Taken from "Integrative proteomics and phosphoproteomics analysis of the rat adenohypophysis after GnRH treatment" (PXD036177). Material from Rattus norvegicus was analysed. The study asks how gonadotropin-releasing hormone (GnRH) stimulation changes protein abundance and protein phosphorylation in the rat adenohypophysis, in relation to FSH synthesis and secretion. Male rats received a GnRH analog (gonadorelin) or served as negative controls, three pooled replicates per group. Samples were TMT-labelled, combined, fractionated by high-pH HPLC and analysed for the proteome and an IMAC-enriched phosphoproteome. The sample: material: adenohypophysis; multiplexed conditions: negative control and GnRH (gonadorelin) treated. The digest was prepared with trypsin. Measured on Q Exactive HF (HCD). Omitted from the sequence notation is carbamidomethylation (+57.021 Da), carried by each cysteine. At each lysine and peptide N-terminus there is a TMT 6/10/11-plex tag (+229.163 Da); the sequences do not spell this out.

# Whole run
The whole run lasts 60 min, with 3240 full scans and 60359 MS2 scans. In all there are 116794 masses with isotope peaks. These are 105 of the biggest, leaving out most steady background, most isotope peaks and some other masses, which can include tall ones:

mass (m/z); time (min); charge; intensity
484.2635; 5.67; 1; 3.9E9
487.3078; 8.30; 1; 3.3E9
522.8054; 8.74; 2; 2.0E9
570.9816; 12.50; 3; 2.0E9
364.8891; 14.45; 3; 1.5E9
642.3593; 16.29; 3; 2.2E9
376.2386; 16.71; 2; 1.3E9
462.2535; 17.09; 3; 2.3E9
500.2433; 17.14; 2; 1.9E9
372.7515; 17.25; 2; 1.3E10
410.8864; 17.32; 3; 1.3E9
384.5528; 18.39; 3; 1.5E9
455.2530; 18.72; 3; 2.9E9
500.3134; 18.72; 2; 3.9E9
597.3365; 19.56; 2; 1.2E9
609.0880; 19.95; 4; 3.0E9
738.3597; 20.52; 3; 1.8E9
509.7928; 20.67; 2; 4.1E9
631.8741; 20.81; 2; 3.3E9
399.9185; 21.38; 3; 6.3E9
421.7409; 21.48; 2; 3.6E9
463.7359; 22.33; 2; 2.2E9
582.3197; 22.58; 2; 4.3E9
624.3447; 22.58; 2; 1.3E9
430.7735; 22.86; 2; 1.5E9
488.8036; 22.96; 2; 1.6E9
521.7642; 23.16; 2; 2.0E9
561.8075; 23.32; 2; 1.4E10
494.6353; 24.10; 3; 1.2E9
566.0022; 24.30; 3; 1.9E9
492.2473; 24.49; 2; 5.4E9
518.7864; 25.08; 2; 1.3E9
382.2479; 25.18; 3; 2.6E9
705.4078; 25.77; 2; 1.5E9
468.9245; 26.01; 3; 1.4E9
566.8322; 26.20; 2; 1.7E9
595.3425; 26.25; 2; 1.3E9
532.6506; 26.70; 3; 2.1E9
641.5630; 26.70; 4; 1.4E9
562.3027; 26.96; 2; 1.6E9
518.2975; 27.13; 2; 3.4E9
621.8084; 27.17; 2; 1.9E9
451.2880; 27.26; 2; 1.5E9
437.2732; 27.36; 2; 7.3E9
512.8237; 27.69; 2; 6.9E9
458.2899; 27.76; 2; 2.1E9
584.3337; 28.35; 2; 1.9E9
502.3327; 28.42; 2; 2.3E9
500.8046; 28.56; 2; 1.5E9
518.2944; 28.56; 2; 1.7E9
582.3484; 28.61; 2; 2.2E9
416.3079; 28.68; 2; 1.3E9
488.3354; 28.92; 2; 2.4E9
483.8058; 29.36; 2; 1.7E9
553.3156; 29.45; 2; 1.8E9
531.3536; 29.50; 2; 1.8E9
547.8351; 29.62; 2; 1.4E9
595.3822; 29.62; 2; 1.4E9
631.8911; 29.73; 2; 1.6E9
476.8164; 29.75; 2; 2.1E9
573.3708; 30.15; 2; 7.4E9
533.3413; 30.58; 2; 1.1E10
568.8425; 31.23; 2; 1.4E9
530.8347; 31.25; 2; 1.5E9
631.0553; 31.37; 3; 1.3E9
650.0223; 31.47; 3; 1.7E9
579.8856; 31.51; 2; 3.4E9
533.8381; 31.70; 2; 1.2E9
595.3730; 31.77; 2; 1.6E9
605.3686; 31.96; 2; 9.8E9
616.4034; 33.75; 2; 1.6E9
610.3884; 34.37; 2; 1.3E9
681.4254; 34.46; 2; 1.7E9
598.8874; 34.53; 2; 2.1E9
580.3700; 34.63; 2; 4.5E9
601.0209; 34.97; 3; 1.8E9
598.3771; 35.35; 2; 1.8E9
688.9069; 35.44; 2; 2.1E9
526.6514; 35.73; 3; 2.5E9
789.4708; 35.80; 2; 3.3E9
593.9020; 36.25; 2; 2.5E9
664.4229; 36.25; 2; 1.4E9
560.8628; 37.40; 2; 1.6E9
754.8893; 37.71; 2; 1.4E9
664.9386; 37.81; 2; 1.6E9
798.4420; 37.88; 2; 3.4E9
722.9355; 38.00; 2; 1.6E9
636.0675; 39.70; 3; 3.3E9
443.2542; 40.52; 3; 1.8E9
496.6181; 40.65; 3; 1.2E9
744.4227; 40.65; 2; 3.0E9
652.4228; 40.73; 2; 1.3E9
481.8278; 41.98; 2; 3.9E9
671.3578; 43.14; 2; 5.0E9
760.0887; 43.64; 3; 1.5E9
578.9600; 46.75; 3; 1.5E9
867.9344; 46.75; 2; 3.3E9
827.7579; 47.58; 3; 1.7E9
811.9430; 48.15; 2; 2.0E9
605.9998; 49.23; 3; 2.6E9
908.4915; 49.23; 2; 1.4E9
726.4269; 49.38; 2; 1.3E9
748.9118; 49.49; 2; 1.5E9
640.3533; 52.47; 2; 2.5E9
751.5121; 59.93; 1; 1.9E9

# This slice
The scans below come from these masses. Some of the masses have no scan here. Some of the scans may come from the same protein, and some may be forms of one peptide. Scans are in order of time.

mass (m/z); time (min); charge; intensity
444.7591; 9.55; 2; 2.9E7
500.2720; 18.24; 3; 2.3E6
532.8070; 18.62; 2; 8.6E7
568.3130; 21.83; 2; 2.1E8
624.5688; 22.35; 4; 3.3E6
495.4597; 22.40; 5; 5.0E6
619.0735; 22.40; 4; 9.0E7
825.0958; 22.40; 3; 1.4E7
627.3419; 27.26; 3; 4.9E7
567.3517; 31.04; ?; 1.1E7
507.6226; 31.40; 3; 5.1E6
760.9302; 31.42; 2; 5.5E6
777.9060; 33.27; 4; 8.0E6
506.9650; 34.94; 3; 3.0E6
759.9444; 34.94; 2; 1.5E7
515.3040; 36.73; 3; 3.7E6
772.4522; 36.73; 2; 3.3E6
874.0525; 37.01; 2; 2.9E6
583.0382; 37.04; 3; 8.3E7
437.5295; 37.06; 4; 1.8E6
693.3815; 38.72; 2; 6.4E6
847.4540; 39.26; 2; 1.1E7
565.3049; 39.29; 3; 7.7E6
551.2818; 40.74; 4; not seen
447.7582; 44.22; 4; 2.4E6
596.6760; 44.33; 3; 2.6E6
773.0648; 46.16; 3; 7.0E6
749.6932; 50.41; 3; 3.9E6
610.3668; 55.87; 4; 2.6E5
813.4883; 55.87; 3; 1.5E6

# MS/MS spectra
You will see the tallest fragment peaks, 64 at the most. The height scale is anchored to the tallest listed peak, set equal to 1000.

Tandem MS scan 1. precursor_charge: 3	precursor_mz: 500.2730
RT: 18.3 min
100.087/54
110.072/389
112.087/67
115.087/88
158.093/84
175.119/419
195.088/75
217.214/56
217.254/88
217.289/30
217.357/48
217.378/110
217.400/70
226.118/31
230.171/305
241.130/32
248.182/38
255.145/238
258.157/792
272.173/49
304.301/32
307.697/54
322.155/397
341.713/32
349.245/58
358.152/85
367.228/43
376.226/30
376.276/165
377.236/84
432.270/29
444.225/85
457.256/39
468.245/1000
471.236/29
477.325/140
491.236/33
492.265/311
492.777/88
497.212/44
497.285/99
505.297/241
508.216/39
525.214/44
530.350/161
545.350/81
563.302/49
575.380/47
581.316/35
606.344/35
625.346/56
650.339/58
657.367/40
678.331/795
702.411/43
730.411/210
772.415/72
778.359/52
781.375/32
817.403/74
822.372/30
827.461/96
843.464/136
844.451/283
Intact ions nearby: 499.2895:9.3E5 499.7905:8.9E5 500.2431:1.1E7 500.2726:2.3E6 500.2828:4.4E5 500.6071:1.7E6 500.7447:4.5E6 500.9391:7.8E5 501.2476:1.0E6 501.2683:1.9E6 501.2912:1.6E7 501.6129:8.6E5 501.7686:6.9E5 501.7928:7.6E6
Potential peptides:
  TTLHCSLGQPR (0.65)
Peaks accounted for: [(175.12, "y1"), (272.17, "y2"), (457.26, "y4"), (657.37, "y6"), (817.40, "y7"), (432.27, "b2"), (545.35, "b3"), (341.71, "b4²⁺"), (158.09, "y1-NH3"), (255.15, "y2-NH3"), (110.07, "immonium H"), (112.09, "immonium R-NH3"), (230.17, "whole tag")]

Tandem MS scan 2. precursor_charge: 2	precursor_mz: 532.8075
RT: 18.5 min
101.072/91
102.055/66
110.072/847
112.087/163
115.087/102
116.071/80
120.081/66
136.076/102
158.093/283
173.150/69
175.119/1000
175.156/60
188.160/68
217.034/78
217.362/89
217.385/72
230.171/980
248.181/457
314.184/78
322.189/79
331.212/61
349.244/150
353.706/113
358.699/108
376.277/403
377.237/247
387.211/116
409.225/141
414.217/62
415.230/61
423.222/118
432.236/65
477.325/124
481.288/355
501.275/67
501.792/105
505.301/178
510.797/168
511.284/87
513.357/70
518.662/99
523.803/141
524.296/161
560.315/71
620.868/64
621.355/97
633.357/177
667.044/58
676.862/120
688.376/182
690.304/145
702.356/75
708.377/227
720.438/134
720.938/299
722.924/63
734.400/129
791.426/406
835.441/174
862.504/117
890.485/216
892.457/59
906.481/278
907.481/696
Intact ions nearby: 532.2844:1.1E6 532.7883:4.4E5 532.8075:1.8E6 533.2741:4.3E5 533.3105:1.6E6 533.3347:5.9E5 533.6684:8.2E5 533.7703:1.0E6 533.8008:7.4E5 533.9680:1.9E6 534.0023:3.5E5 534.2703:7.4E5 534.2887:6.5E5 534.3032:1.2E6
Potential peptides:
  FQQTGVR (0.98)
Peaks accounted for: [(175.12, "y1"), (331.21, "y3"), (560.32, "y5"), (688.38, "y6"), (377.24, "b1"), (505.30, "b2"), (633.36, "b3"), (734.40, "b4"), (791.43, "b5"), (890.49, "b6"), (158.09, "y1-NH3"), (314.18, "y3-NH3"), (415.23, "y4-NH3"), (349.24, "a1"), (862.50, "a6"), (523.80, "p-H2O²⁺"), (524.30, "p-NH3²⁺"), (101.07, "immonium Q"), (112.09, "immonium R-NH3"), (120.08, "immonium F"), (230.17, "whole tag")]

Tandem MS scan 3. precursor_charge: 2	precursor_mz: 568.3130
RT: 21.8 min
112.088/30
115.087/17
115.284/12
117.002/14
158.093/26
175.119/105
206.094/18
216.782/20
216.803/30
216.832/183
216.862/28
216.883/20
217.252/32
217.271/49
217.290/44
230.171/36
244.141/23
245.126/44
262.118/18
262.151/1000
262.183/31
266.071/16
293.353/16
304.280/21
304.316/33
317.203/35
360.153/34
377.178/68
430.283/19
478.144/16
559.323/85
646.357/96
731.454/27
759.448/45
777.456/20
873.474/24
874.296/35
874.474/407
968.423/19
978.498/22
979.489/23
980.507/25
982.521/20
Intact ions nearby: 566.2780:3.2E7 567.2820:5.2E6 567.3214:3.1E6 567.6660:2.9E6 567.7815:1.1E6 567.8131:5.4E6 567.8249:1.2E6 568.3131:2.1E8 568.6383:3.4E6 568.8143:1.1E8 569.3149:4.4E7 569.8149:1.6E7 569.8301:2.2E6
Potential peptides:
  SLESIDSR (0.99)
Peaks accounted for: [(175.12, "y1"), (262.15, "y2"), (377.18, "y3"), (317.20, "b1"), (430.28, "b2"), (559.32, "b3"), (646.36, "b4"), (759.45, "b5"), (874.47, "b6"), (158.09, "y1-NH3"), (244.14, "y2-H2O"), (245.13, "y2-NH3"), (360.15, "y3-NH3"), (731.45, "a5"), (112.09, "immonium R-NH3"), (230.17, "whole tag")]

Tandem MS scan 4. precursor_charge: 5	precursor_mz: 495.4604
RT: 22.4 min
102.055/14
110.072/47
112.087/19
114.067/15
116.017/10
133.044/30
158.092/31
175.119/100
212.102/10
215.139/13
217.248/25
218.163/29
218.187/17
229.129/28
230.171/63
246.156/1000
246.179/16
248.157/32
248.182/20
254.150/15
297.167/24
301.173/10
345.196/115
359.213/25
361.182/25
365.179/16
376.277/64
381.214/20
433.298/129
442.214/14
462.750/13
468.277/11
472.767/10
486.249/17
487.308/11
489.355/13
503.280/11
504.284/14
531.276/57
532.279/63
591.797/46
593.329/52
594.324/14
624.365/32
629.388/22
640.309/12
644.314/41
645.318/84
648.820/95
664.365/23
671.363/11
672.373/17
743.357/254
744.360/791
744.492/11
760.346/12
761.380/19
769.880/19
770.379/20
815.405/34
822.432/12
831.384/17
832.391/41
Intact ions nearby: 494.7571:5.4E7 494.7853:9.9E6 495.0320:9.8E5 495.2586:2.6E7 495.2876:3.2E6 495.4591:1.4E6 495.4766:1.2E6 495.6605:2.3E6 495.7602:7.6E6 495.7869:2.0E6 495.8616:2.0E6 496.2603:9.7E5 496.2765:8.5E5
Potential peptides:
  TGVHHYSGNNIELGTACGK (0.99)
Peaks accounted for: [(376.28, "y1"), (433.30, "y2"), (593.33, "y3"), (297.17, "y3²⁺"), (664.37, "y4"), (822.43, "y6"), (487.31, "b3"), (624.37, "b4"), (381.21, "b5²⁺"), (462.75, "b6²⁺"), (591.80, "b9²⁺"), (648.82, "b10²⁺"), (769.88, "b12²⁺"), (640.31, "b10-NH3²⁺"), (761.38, "b12-NH3²⁺"), (102.06, "immonium E"), (110.07, "immonium H"), (133.04, "immonium C(cam)"), (230.17, "whole tag"), (770.38, "b12²⁺+i")]

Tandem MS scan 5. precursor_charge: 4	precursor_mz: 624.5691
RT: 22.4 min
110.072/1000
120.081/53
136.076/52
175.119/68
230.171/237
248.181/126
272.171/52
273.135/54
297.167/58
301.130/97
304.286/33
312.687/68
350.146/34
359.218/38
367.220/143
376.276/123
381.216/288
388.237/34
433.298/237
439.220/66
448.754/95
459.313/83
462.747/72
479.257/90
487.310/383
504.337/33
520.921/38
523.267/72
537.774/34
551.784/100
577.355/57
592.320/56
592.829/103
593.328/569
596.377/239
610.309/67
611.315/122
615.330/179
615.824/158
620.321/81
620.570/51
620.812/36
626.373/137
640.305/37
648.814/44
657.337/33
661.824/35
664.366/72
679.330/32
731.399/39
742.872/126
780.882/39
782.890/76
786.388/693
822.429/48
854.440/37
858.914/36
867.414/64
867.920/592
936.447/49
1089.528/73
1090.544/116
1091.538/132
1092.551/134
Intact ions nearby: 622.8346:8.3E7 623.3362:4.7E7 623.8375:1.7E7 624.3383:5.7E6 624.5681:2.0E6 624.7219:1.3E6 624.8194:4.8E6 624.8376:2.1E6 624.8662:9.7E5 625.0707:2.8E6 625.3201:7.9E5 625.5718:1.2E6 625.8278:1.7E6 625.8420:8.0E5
Against scan 4, the neutral mass is about 21.98 Da heavier. Shared peaks include that scan's b6²⁺, b10²⁺, y1, y2, y3, y3²⁺, y4 and y6. Shifted by that mass, divided by the ion's charge: scan 4's b12²⁺ to 780.88.
Potential peptides:
  TGVHHYSGNNIELGTACGK, carrying a sodium ion in place of a proton (+21.982 Da) at an undetermined site (0.90)
Peaks accounted for: [(376.28, "y1"), (433.30, "y2"), (593.33, "y3"), (297.17, "y3²⁺"), (664.37, "y4"), (822.43, "y6"), (657.34, "y10²⁺"), (742.87, "y12²⁺"), (786.39, "y13²⁺"), (867.92, "y14²⁺"), (936.45, "y15²⁺"), (388.24, "b2"), (487.31, "b3"), (312.69, "b4²⁺"), (381.22, "b5²⁺"), (462.75, "b6²⁺"), (648.81, "b10²⁺"), (780.88, "b12²⁺"), (520.92, "b12³⁺"), (858.91, "y14-H2O²⁺"), (640.31, "b10-NH3²⁺"), (459.31, "a3"), (273.14, "int(HY-CO)"), (301.13, "int(HY)"), (110.07, "immonium H"), (136.08, "immonium Y"), (230.17, "whole tag")]

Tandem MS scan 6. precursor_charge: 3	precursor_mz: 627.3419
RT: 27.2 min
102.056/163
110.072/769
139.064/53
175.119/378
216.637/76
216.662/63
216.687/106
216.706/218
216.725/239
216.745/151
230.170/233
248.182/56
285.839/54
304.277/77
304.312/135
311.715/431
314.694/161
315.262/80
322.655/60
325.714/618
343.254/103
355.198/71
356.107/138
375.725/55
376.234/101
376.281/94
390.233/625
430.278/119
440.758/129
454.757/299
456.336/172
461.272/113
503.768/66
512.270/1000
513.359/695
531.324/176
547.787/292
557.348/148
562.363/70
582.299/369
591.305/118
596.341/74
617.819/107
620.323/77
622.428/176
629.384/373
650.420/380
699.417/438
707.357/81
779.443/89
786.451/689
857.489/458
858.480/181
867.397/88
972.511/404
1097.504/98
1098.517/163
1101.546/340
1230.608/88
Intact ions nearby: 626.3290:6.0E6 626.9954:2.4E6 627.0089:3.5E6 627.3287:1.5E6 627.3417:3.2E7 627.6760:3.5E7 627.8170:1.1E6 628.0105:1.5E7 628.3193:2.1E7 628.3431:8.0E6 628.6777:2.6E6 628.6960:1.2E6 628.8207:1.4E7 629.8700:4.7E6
Potential peptides:
  IIGHEEDASAPTGVVR (0.99)
Peaks accounted for: [(175.12, "y1"), (430.28, "y4"), (531.32, "y5"), (314.69, "y6²⁺"), (699.42, "y7"), (786.45, "y8"), (857.49, "y9"), (972.51, "y10"), (1101.55, "y11"), (1230.61, "y12"), (343.25, "b1"), (456.34, "b2"), (513.36, "b3"), (650.42, "b4"), (325.71, "b4²⁺"), (390.23, "b5²⁺"), (454.76, "b6²⁺"), (512.27, "b7²⁺"), (547.79, "b8²⁺"), (591.31, "b9²⁺"), (582.30, "b9-H2O²⁺"), (617.82, "b10-H2O²⁺"), (315.26, "a1"), (622.43, "a4"), (355.20, "int(PTGV)"), (102.06, "immonium E"), (110.07, "immonium H"), (230.17, "whole tag")]

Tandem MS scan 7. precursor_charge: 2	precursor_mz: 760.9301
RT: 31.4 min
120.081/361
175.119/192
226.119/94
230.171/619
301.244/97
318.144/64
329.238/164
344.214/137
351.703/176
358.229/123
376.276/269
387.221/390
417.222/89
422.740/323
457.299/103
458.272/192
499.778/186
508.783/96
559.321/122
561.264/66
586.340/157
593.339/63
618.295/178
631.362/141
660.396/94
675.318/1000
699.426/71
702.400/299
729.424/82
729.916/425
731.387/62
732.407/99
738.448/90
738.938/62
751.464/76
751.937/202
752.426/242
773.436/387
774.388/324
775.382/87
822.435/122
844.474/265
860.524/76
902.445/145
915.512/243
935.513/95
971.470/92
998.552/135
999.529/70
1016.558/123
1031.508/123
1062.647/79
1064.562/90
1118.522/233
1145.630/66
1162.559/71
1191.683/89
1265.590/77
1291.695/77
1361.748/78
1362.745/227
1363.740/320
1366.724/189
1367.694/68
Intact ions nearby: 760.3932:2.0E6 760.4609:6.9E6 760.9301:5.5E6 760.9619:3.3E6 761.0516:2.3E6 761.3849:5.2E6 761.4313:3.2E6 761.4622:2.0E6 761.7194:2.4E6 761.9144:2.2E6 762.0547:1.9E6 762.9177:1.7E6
Potential peptides:
  NIELGTACGK (0.85)
Peaks accounted for: [(376.28, "y1"), (822.44, "y6"), (935.51, "y7"), (1064.56, "y8"), (344.21, "b1"), (457.30, "b2"), (586.34, "b3"), (699.43, "b4"), (230.17, "whole tag")]

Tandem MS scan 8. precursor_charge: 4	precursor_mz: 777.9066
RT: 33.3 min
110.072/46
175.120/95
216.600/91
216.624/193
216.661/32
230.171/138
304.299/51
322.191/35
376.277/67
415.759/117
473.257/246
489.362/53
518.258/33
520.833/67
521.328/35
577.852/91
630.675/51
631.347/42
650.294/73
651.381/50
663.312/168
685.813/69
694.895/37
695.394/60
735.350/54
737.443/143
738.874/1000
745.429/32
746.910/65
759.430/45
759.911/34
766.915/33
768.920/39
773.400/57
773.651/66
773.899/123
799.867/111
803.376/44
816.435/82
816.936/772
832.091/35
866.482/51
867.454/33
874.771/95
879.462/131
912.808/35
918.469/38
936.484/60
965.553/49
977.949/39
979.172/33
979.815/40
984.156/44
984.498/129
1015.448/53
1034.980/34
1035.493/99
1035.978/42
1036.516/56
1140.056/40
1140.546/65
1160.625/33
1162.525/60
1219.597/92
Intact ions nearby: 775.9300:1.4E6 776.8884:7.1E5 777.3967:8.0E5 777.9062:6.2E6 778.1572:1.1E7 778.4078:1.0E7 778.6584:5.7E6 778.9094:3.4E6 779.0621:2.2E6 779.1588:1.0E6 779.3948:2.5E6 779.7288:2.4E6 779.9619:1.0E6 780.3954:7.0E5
Potential peptides:
  QDKPINFSEDTRPSPCYQLAQR (0.99)
Peaks accounted for: [(175.12, "y1"), (1035.49, "y8"), (518.26, "y8²⁺"), (1219.60, "y10"), (738.87, "y12²⁺"), (977.95, "y16²⁺"), (1034.98, "y17²⁺"), (1140.06, "y19²⁺"), (879.46, "y20³⁺"), (473.26, "b2"), (415.76, "b3²⁺"), (520.83, "b5²⁺"), (577.85, "b6²⁺"), (651.38, "b7²⁺"), (694.90, "b8²⁺"), (759.43, "b9²⁺"), (816.94, "b10²⁺"), (867.45, "b11²⁺"), (630.68, "b12³⁺"), (832.09, "b17³⁺"), (874.77, "b18³⁺"), (773.40, "p-H2O⁴⁺"), (773.65, "p-NH3⁴⁺"), (230.17, "whole tag"), (695.39, "b8²⁺+i"), (773.90, "p-NH3⁴⁺+i")]

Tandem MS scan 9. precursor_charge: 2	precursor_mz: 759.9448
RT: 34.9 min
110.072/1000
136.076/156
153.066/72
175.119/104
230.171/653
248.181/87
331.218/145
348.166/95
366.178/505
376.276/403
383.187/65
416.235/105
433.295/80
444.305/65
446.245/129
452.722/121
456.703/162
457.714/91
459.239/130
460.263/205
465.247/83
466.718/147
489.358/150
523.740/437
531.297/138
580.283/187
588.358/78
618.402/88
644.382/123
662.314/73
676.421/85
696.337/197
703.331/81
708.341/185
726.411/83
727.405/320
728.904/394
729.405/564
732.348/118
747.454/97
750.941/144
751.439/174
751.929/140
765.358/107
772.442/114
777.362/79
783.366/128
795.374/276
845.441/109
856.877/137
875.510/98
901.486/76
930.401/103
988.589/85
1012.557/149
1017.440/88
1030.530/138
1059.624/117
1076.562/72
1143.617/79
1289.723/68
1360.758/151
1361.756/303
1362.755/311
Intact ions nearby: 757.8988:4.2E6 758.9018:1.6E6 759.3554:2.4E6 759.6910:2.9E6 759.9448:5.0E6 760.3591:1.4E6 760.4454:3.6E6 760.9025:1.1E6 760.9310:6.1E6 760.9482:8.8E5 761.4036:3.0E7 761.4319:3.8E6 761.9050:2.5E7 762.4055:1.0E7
Potential peptides:
  TEALQEELK (0.99)
Peaks accounted for: [(376.28, "y1"), (489.36, "y2"), (618.40, "y3"), (747.45, "y4"), (875.51, "y5"), (988.59, "y6"), (1059.62, "y7"), (331.22, "b1"), (460.26, "b2"), (531.30, "b3"), (644.38, "b4"), (772.44, "b5"), (901.49, "b6"), (1030.53, "b7"), (1143.62, "b8"), (750.94, "p-H2O²⁺"), (751.44, "p-NH3²⁺"), (230.17, "whole tag")]

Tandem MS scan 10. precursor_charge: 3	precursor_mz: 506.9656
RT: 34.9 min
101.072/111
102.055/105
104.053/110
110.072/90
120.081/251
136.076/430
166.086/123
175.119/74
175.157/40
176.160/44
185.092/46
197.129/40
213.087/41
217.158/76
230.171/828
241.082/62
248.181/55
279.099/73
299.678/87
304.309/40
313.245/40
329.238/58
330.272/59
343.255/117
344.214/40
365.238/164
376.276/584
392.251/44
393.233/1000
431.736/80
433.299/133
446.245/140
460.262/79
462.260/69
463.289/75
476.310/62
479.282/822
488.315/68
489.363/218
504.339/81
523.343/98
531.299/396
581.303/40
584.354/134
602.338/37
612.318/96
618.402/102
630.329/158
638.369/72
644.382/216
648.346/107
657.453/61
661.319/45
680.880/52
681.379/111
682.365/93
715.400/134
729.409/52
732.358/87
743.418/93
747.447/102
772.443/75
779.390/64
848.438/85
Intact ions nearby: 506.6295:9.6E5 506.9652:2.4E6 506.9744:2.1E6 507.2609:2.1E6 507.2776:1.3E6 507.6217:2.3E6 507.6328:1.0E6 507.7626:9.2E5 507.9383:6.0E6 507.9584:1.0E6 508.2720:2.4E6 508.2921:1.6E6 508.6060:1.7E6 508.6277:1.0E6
The same neutral mass as scan 9, at another charge and at about the same time. The peaks in common include that scan's b2, b3, b4, b5, y1, y2, y3 and y4.
Potential peptides:
  TEALQEELK (0.99)
Peaks accounted for: [(376.28, "y1"), (489.36, "y2"), (618.40, "y3"), (747.45, "y4"), (460.26, "b2"), (531.30, "b3"), (644.38, "b4"), (772.44, "b5"), (101.07, "immonium Q"), (102.06, "immonium E"), (230.17, "whole tag")]

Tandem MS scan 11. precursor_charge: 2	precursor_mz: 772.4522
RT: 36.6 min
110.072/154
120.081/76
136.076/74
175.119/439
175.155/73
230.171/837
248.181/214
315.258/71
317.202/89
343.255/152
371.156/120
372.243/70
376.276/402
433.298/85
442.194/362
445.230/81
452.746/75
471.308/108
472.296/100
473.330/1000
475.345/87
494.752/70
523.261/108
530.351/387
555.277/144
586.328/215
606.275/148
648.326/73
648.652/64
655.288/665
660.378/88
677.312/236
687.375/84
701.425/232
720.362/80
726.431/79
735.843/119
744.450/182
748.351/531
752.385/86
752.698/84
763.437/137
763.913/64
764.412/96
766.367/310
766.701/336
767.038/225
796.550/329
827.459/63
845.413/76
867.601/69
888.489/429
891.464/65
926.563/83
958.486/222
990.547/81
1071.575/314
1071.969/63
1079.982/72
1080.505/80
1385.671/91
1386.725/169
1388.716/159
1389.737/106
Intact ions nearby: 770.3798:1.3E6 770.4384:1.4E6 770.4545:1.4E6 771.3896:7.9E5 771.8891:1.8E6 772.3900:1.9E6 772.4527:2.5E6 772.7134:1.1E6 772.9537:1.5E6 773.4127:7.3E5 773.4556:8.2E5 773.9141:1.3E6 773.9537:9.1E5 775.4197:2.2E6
Potential peptides:
  SCEAAPLLPK (0.99)
Peaks accounted for: [(376.28, "y1"), (473.33, "y2"), (796.55, "y5"), (317.20, "b1"), (606.28, "b3"), (677.31, "b4"), (748.35, "b5"), (845.41, "b6"), (958.49, "b7"), (1071.58, "b8"), (763.44, "p-H2O²⁺"), (230.17, "whole tag")]

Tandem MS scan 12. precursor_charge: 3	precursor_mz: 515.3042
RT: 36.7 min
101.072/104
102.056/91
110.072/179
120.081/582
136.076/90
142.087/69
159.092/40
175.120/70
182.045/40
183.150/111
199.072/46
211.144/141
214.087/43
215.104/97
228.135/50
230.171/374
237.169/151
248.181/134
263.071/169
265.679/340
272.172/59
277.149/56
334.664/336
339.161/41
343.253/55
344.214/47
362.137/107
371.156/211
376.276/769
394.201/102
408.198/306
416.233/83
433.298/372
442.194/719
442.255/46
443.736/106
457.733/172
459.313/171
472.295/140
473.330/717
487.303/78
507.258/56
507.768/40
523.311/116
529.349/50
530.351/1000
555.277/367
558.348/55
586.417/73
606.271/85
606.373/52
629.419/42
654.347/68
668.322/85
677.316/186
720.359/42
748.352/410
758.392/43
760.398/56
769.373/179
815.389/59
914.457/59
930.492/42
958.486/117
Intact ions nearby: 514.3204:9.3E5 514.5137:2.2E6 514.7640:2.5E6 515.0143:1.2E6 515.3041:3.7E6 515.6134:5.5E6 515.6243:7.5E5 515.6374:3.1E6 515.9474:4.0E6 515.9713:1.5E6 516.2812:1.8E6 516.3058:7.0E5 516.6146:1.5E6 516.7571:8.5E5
The same neutral mass as scan 11, in a different charge state and at about the same time. Recurring here: scan 11's b3, b4, b5, b7, y1 and y2.
Potential peptides:
  SCEAAPLLPK (0.99)
Peaks accounted for: [(376.28, "y1"), (473.33, "y2"), (237.17, "y2²⁺"), (586.42, "y3"), (606.27, "b3"), (677.32, "b4"), (748.35, "b5"), (958.49, "b7"), (720.36, "a5"), (930.49, "a7"), (102.06, "immonium E"), (230.17, "whole tag")]

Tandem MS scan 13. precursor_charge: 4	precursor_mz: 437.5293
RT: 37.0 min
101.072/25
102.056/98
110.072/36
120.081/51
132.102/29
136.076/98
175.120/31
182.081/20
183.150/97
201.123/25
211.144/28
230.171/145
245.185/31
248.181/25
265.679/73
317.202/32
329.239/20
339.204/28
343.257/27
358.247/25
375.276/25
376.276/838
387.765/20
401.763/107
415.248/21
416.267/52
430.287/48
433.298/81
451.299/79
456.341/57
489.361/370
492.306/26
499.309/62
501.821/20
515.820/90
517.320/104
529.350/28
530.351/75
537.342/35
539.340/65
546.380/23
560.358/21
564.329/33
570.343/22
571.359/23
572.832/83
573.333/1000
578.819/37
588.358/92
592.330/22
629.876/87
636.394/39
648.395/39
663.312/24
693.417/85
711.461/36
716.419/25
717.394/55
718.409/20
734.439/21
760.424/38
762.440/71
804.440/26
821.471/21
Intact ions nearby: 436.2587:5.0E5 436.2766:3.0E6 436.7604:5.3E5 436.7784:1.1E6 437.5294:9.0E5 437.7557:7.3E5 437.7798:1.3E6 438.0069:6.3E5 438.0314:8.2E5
Potential peptides:
  KQSVEDILK (0.99)
Peaks accounted for: [(376.28, "y1"), (489.36, "y2"), (245.19, "y2²⁺"), (358.25, "b2²⁺"), (401.76, "b3²⁺"), (451.30, "b4²⁺"), (515.82, "b5²⁺"), (573.33, "b6²⁺"), (629.88, "b7²⁺"), (415.25, "y5-NH3²⁺"), (564.33, "b6-H2O²⁺"), (101.07, "immonium Q"), (102.06, "immonium E"), (230.17, "whole tag")]

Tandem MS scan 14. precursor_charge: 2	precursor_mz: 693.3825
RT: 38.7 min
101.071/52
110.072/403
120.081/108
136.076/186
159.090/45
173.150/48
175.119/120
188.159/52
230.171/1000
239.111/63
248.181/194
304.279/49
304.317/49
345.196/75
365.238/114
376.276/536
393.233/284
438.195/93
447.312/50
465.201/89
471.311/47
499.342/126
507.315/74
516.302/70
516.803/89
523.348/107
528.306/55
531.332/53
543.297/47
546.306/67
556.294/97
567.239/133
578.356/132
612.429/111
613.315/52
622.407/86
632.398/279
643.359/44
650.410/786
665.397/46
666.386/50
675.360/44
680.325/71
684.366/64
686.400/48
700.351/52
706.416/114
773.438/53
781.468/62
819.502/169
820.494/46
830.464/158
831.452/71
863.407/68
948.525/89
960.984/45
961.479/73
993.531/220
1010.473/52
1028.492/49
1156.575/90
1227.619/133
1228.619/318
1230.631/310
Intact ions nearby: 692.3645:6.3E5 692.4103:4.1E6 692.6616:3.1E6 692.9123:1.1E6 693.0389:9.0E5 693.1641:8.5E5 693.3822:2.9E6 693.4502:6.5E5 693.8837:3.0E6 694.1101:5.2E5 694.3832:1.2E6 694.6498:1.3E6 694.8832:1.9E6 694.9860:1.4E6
Potential peptides:
  YYGSYFK (0.99)
Peaks accounted for: [(376.28, "y1"), (523.35, "y2"), (686.40, "y3"), (773.44, "y4"), (830.46, "y5"), (993.53, "y6"), (393.23, "b1"), (556.29, "b2"), (613.32, "b3"), (700.35, "b4"), (863.41, "b5"), (1010.47, "b6"), (365.24, "a1"), (528.31, "a2"), (684.37, "p-H2O²⁺"), (120.08, "immonium F"), (136.08, "immonium Y"), (230.17, "whole tag")]

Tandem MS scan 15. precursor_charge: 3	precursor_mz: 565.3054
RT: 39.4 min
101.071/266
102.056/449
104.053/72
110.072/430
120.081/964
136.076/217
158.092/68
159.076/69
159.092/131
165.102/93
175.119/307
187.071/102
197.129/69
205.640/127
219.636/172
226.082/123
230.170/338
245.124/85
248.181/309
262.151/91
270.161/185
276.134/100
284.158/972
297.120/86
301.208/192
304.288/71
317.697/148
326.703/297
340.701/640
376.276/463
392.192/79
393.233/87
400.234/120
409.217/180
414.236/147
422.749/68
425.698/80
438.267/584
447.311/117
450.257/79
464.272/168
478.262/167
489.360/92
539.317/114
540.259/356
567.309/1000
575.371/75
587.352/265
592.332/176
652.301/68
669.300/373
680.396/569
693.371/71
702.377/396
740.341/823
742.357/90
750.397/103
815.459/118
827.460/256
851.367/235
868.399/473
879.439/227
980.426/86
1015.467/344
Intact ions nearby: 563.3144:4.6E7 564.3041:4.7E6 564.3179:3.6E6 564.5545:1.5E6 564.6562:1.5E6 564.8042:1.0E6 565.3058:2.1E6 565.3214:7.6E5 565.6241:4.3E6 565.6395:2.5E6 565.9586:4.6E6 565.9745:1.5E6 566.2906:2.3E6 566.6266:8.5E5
Potential peptides:
  YAQTGEIDGELLR (0.90)
Peaks accounted for: [(175.12, "y1"), (587.35, "y5"), (702.38, "y6"), (815.46, "y7"), (393.23, "b1"), (464.27, "b2"), (592.33, "b3"), (693.37, "b4"), (750.40, "b5"), (879.44, "b6"), (158.09, "y1-NH3"), (101.07, "immonium Q"), (102.06, "immonium E"), (136.08, "immonium Y"), (230.17, "whole tag")]
Probable second peptide in the scan: AHELFQAEMFSR/3 at m/z 565.62, with y2 262.15, y3 409.22, b2 438.27, y4 540.26, b3 567.31, y5 669.30, b4 680.40, y6 740.34, b5 827.46, y7 868.40, y8 1015.47

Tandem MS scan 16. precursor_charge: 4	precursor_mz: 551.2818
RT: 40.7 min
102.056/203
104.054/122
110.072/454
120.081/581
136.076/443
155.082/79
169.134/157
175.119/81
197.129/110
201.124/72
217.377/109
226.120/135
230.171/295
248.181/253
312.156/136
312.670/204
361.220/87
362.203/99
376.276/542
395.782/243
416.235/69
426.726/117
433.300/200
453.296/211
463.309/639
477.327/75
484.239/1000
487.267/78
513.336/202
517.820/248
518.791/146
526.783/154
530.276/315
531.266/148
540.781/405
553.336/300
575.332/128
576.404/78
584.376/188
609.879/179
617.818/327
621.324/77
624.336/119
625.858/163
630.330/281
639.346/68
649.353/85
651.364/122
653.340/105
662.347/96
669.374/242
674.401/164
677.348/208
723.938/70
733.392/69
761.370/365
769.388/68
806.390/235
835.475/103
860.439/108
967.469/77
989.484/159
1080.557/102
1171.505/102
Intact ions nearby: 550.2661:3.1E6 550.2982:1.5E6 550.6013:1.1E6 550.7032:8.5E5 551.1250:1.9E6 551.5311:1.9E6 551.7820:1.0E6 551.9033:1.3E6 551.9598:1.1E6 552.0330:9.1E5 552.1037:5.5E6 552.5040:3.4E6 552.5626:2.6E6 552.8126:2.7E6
Potential peptides:
  ADNFEYSDPVDGSISK (0.99)
Peaks accounted for: [(376.28, "y1"), (463.31, "y2"), (835.48, "y6"), (416.24, "b2"), (530.28, "b3"), (677.35, "b4"), (806.39, "b5"), (1171.51, "b8"), (649.35, "a4"), (312.16, "int(DPV)"), (102.06, "immonium E"), (120.08, "immonium F"), (136.08, "immonium Y"), (230.17, "whole tag")]

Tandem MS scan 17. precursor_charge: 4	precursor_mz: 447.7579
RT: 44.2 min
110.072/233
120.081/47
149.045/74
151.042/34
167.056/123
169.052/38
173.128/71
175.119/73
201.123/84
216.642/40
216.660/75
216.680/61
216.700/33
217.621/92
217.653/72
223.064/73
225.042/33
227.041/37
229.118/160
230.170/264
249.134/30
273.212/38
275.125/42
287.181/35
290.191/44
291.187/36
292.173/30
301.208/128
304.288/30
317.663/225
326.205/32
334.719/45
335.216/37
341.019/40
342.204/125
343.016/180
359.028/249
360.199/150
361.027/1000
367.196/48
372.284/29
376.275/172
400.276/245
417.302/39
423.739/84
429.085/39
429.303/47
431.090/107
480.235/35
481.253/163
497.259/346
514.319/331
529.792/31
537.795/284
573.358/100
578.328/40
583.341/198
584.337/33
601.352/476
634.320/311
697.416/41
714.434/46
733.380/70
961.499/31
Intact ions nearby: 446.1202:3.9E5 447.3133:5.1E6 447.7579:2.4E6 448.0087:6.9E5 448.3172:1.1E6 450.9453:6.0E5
Potential peptides:
  AVNSILDLVHHANR (0.99)
Peaks accounted for: [(175.12, "y1"), (360.20, "y3"), (497.26, "y4"), (249.13, "y4²⁺"), (634.32, "y5"), (317.66, "y5²⁺"), (733.38, "y6"), (367.20, "y6²⁺"), (423.74, "y7²⁺"), (961.50, "y8"), (481.25, "y8²⁺"), (537.80, "y9²⁺"), (301.21, "b1"), (400.28, "b2"), (514.32, "b3"), (601.35, "b4"), (714.43, "b5"), (480.24, "y4-NH3"), (583.34, "b4-H2O"), (697.42, "b5-NH3"), (273.21, "a1"), (372.28, "a2"), (573.36, "a4"), (173.13, "int(SI-CO)"), (201.12, "int(SI)"), (229.12, "int(LD)"), (275.13, "int(HH)"), (342.20, "int(ILD)"), (110.07, "immonium H"), (230.17, "whole tag")]

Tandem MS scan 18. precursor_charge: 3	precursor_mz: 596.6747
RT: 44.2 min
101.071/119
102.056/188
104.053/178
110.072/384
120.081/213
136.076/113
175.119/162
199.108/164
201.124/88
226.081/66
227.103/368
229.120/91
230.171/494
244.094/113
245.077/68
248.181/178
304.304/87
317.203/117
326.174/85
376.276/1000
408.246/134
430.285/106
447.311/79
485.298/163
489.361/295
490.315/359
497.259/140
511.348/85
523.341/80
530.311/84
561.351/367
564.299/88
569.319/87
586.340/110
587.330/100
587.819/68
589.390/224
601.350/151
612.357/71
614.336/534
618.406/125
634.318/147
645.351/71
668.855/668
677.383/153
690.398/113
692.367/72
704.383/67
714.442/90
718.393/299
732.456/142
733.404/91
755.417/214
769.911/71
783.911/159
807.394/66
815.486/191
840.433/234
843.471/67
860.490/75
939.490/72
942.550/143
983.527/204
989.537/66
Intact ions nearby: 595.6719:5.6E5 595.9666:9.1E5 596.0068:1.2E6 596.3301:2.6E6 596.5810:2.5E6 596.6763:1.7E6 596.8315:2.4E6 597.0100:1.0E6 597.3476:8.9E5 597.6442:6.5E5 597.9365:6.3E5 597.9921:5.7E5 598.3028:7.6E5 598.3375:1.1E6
Same neutral mass as scan 17, at another charge and at about the same time. Recurring here: that scan's b4, b5, y1, y4 and y5.
Potential peptides:
  AVNSILDLVHHANR (0.90)
Peaks accounted for: [(175.12, "y1"), (497.26, "y4"), (634.32, "y5"), (601.35, "b4"), (714.44, "b5"), (942.55, "b7"), (110.07, "immonium H"), (230.17, "whole tag")]

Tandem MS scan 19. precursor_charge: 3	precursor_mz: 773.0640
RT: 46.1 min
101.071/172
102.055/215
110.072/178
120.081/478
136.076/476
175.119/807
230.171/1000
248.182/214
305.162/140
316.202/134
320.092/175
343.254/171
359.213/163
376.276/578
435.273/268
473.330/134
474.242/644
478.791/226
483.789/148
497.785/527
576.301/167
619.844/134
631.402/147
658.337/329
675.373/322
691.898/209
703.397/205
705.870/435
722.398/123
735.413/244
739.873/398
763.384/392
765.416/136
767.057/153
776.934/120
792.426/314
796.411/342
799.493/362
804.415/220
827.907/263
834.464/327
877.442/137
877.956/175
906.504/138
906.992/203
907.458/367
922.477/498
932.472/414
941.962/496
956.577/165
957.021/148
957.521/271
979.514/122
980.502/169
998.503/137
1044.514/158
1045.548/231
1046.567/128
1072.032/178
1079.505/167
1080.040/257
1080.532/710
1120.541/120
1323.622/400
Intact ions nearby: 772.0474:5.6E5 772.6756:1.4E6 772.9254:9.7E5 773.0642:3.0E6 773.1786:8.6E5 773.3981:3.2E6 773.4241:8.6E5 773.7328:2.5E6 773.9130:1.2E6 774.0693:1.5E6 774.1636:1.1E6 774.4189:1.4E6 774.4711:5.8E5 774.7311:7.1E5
Potential peptides:
  EDYKPFGDDEVELFR (0.99)
Peaks accounted for: [(175.12, "y1"), (435.27, "y3"), (792.43, "y6"), (907.46, "y7"), (1079.51, "y9"), (1323.62, "y11"), (922.48, "y13²⁺"), (359.21, "b1"), (474.24, "b2"), (497.79, "b4²⁺"), (619.84, "b6²⁺"), (705.87, "b8²⁺"), (763.38, "b9²⁺"), (827.91, "b10²⁺"), (877.44, "b11²⁺"), (941.96, "b12²⁺"), (998.50, "b13²⁺"), (1072.03, "b14²⁺"), (305.16, "y2-NH3"), (767.06, "p-H2O³⁺"), (102.06, "immonium E"), (120.08, "immonium F"), (136.08, "immonium Y"), (230.17, "whole tag")]

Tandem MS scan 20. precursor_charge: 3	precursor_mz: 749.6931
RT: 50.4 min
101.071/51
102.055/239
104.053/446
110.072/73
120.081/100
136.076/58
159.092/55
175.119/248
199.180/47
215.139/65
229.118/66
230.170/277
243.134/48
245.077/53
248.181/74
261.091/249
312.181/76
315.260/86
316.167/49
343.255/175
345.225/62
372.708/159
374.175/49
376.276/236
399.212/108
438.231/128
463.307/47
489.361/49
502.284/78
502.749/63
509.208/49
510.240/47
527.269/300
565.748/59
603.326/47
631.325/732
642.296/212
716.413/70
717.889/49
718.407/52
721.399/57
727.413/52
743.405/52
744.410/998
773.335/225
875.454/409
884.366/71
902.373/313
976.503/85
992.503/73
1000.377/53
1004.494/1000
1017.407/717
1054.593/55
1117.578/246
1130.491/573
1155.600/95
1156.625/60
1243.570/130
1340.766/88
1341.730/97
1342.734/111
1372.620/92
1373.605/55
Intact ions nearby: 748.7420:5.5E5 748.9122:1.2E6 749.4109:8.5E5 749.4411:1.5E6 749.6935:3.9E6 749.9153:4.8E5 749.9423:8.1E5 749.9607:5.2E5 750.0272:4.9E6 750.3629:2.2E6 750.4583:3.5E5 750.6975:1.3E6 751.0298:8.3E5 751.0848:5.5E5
Potential peptides:
  TGNELMEILDEMDQSHR (0.99)
Peaks accounted for: [(175.12, "y1"), (312.18, "y2"), (399.21, "y3"), (527.27, "y4"), (642.30, "y5"), (773.34, "y6"), (902.37, "y7"), (1017.41, "y8"), (509.21, "y8²⁺"), (1130.49, "y9"), (565.75, "y9²⁺"), (1243.57, "y10"), (1372.62, "y11"), (502.28, "b3"), (631.33, "b4"), (744.41, "b5"), (875.45, "b6"), (1004.49, "b7"), (1117.58, "b8"), (510.24, "y4-NH3"), (884.37, "y7-H2O"), (1000.38, "y8-NH3"), (603.33, "a4"), (716.41, "a5"), (976.50, "a7"), (215.14, "int(EL-CO)"), (229.12, "int(LD)"), (243.13, "int(EL)"), (245.08, "int(DE)"), (261.09, "int(ME)"), (374.18, "int(ELM)"), (101.07, "immonium Q"), (102.06, "immonium E"), (104.05, "immonium M"), (110.07, "immonium H"), (230.17, "whole tag")]

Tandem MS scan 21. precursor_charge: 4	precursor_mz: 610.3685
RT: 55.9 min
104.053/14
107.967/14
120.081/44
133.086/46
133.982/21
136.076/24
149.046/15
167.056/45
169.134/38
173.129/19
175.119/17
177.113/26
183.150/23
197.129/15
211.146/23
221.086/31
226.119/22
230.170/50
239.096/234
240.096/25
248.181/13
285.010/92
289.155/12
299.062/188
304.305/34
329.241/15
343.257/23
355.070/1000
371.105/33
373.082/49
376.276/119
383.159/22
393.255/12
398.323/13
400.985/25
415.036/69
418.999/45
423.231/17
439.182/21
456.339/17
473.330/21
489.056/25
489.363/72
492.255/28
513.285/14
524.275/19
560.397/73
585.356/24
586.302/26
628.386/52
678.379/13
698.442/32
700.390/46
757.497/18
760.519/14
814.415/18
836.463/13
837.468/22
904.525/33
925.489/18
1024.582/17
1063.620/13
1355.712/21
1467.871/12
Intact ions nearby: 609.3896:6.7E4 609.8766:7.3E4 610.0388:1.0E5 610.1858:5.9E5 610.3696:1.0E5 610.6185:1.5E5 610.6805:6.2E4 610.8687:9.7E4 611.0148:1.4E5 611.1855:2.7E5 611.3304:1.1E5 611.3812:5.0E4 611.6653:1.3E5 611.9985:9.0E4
Potential peptides:
  INQDPQVM[+15.9949]LAPLISIALK (0.90)
Peaks accounted for: [(376.28, "y1"), (489.36, "y2"), (560.40, "y3"), (760.52, "y5"), (757.50, "y12²⁺"), (343.26, "b1"), (585.36, "b3"), (700.39, "b4"), (925.49, "b6"), (1024.58, "b7"), (1355.71, "b10"), (104.05, "immonium M"), (230.17, "whole tag")]

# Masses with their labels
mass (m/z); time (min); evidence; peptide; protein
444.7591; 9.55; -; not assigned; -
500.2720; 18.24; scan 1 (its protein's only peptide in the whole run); TTLHCSLGQPR (uncertain); Rflna, if the peptide is right (rests on one peptide)
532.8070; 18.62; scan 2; FQQTGVR; Pgm1
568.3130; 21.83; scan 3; SLESIDSR; Rpl30 (or a close relative)
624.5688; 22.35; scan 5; TGVHHYSGNNIELGTACGK and a sodium ion in place of a proton (+21.982 Da), position not fixed by the fragments; Rpl30
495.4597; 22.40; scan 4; TGVHHYSGNNIELGTACGK; Rpl30
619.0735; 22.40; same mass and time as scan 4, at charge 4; TGVHHYSGNNIELGTACGK; Rpl30
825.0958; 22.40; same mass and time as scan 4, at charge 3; TGVHHYSGNNIELGTACGK; Rpl30
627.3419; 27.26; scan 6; IIGHEEDASAPTGVVR; Irgm
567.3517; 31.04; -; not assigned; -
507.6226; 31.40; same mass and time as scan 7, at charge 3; NIELGTACGK; Rpl30
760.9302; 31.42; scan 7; NIELGTACGK; Rpl30
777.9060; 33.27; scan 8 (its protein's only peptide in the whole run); QDKPINFSEDTRPSPCYQLAQR; Mrpl38 (rests on one peptide)
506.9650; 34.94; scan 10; TEALQEELK; Mtcl3
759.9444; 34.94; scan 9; TEALQEELK; Mtcl3
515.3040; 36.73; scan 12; SCEAAPLLPK; Irgm
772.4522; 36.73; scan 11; SCEAAPLLPK; Irgm
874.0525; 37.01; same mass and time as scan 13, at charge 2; KQSVEDILK; a variant or close relative of Pgm1
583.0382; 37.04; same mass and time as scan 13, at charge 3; KQSVEDILK; a variant or close relative of Pgm1
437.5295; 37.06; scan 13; KQSVEDILK; a variant or close relative of Pgm1
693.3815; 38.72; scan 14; YYGSYFK; Stk4
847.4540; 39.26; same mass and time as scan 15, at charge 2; YAQTGEIDGELLR; Mtcl3
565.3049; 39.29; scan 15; YAQTGEIDGELLR; Mtcl3
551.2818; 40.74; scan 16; ADNFEYSDPVDGSISK; Pgm1
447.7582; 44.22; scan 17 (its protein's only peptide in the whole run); AVNSILDLVHHANR; Cars2 (rests on one peptide)
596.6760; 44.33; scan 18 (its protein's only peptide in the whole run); AVNSILDLVHHANR; Cars2 (rests on one peptide)
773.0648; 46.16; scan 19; EDYKPFGDDEVELFR; Similar to RIKEN cDNA 4922503N01 (Predicted), isoform CRA_c (A6JYY7)
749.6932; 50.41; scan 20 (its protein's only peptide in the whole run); TGNELMEILDEMDQSHR; Zftraf1 (rests on one peptide)
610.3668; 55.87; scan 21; INQDPQVM[+15.9949]LAPLISIALK; Pgm1
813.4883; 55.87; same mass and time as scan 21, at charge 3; INQDPQVM[+15.9949]LAPLISIALK; Pgm1

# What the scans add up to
- Scans 2, 13, 16 and 21: 4 peptides of Phosphoglucomutase-1 (Pgm1, P38652) or of its close relatives.
- Scans 3, 4, 5 and 7: 3 peptides of Large ribosomal subunit protein eL30 (Rpl30, P62890). These scans cover residues 10-17 and 69-87 of its 115 residues. 1 of the peptides could also come from a close relative.
- Scans 6, 11 and 12: 2 peptides of Immunity-related GTPase family M protein (Irgm, Q6AYC2). These scans cover residues 7-16 and 100-115 of its 411 residues.
- Scans 9, 10 and 15: 2 peptides of MTCL family member 3 (Mtcl3, A0ABK0L8H3). These scans cover residues 420-432 and 695-703 of its 974 residues.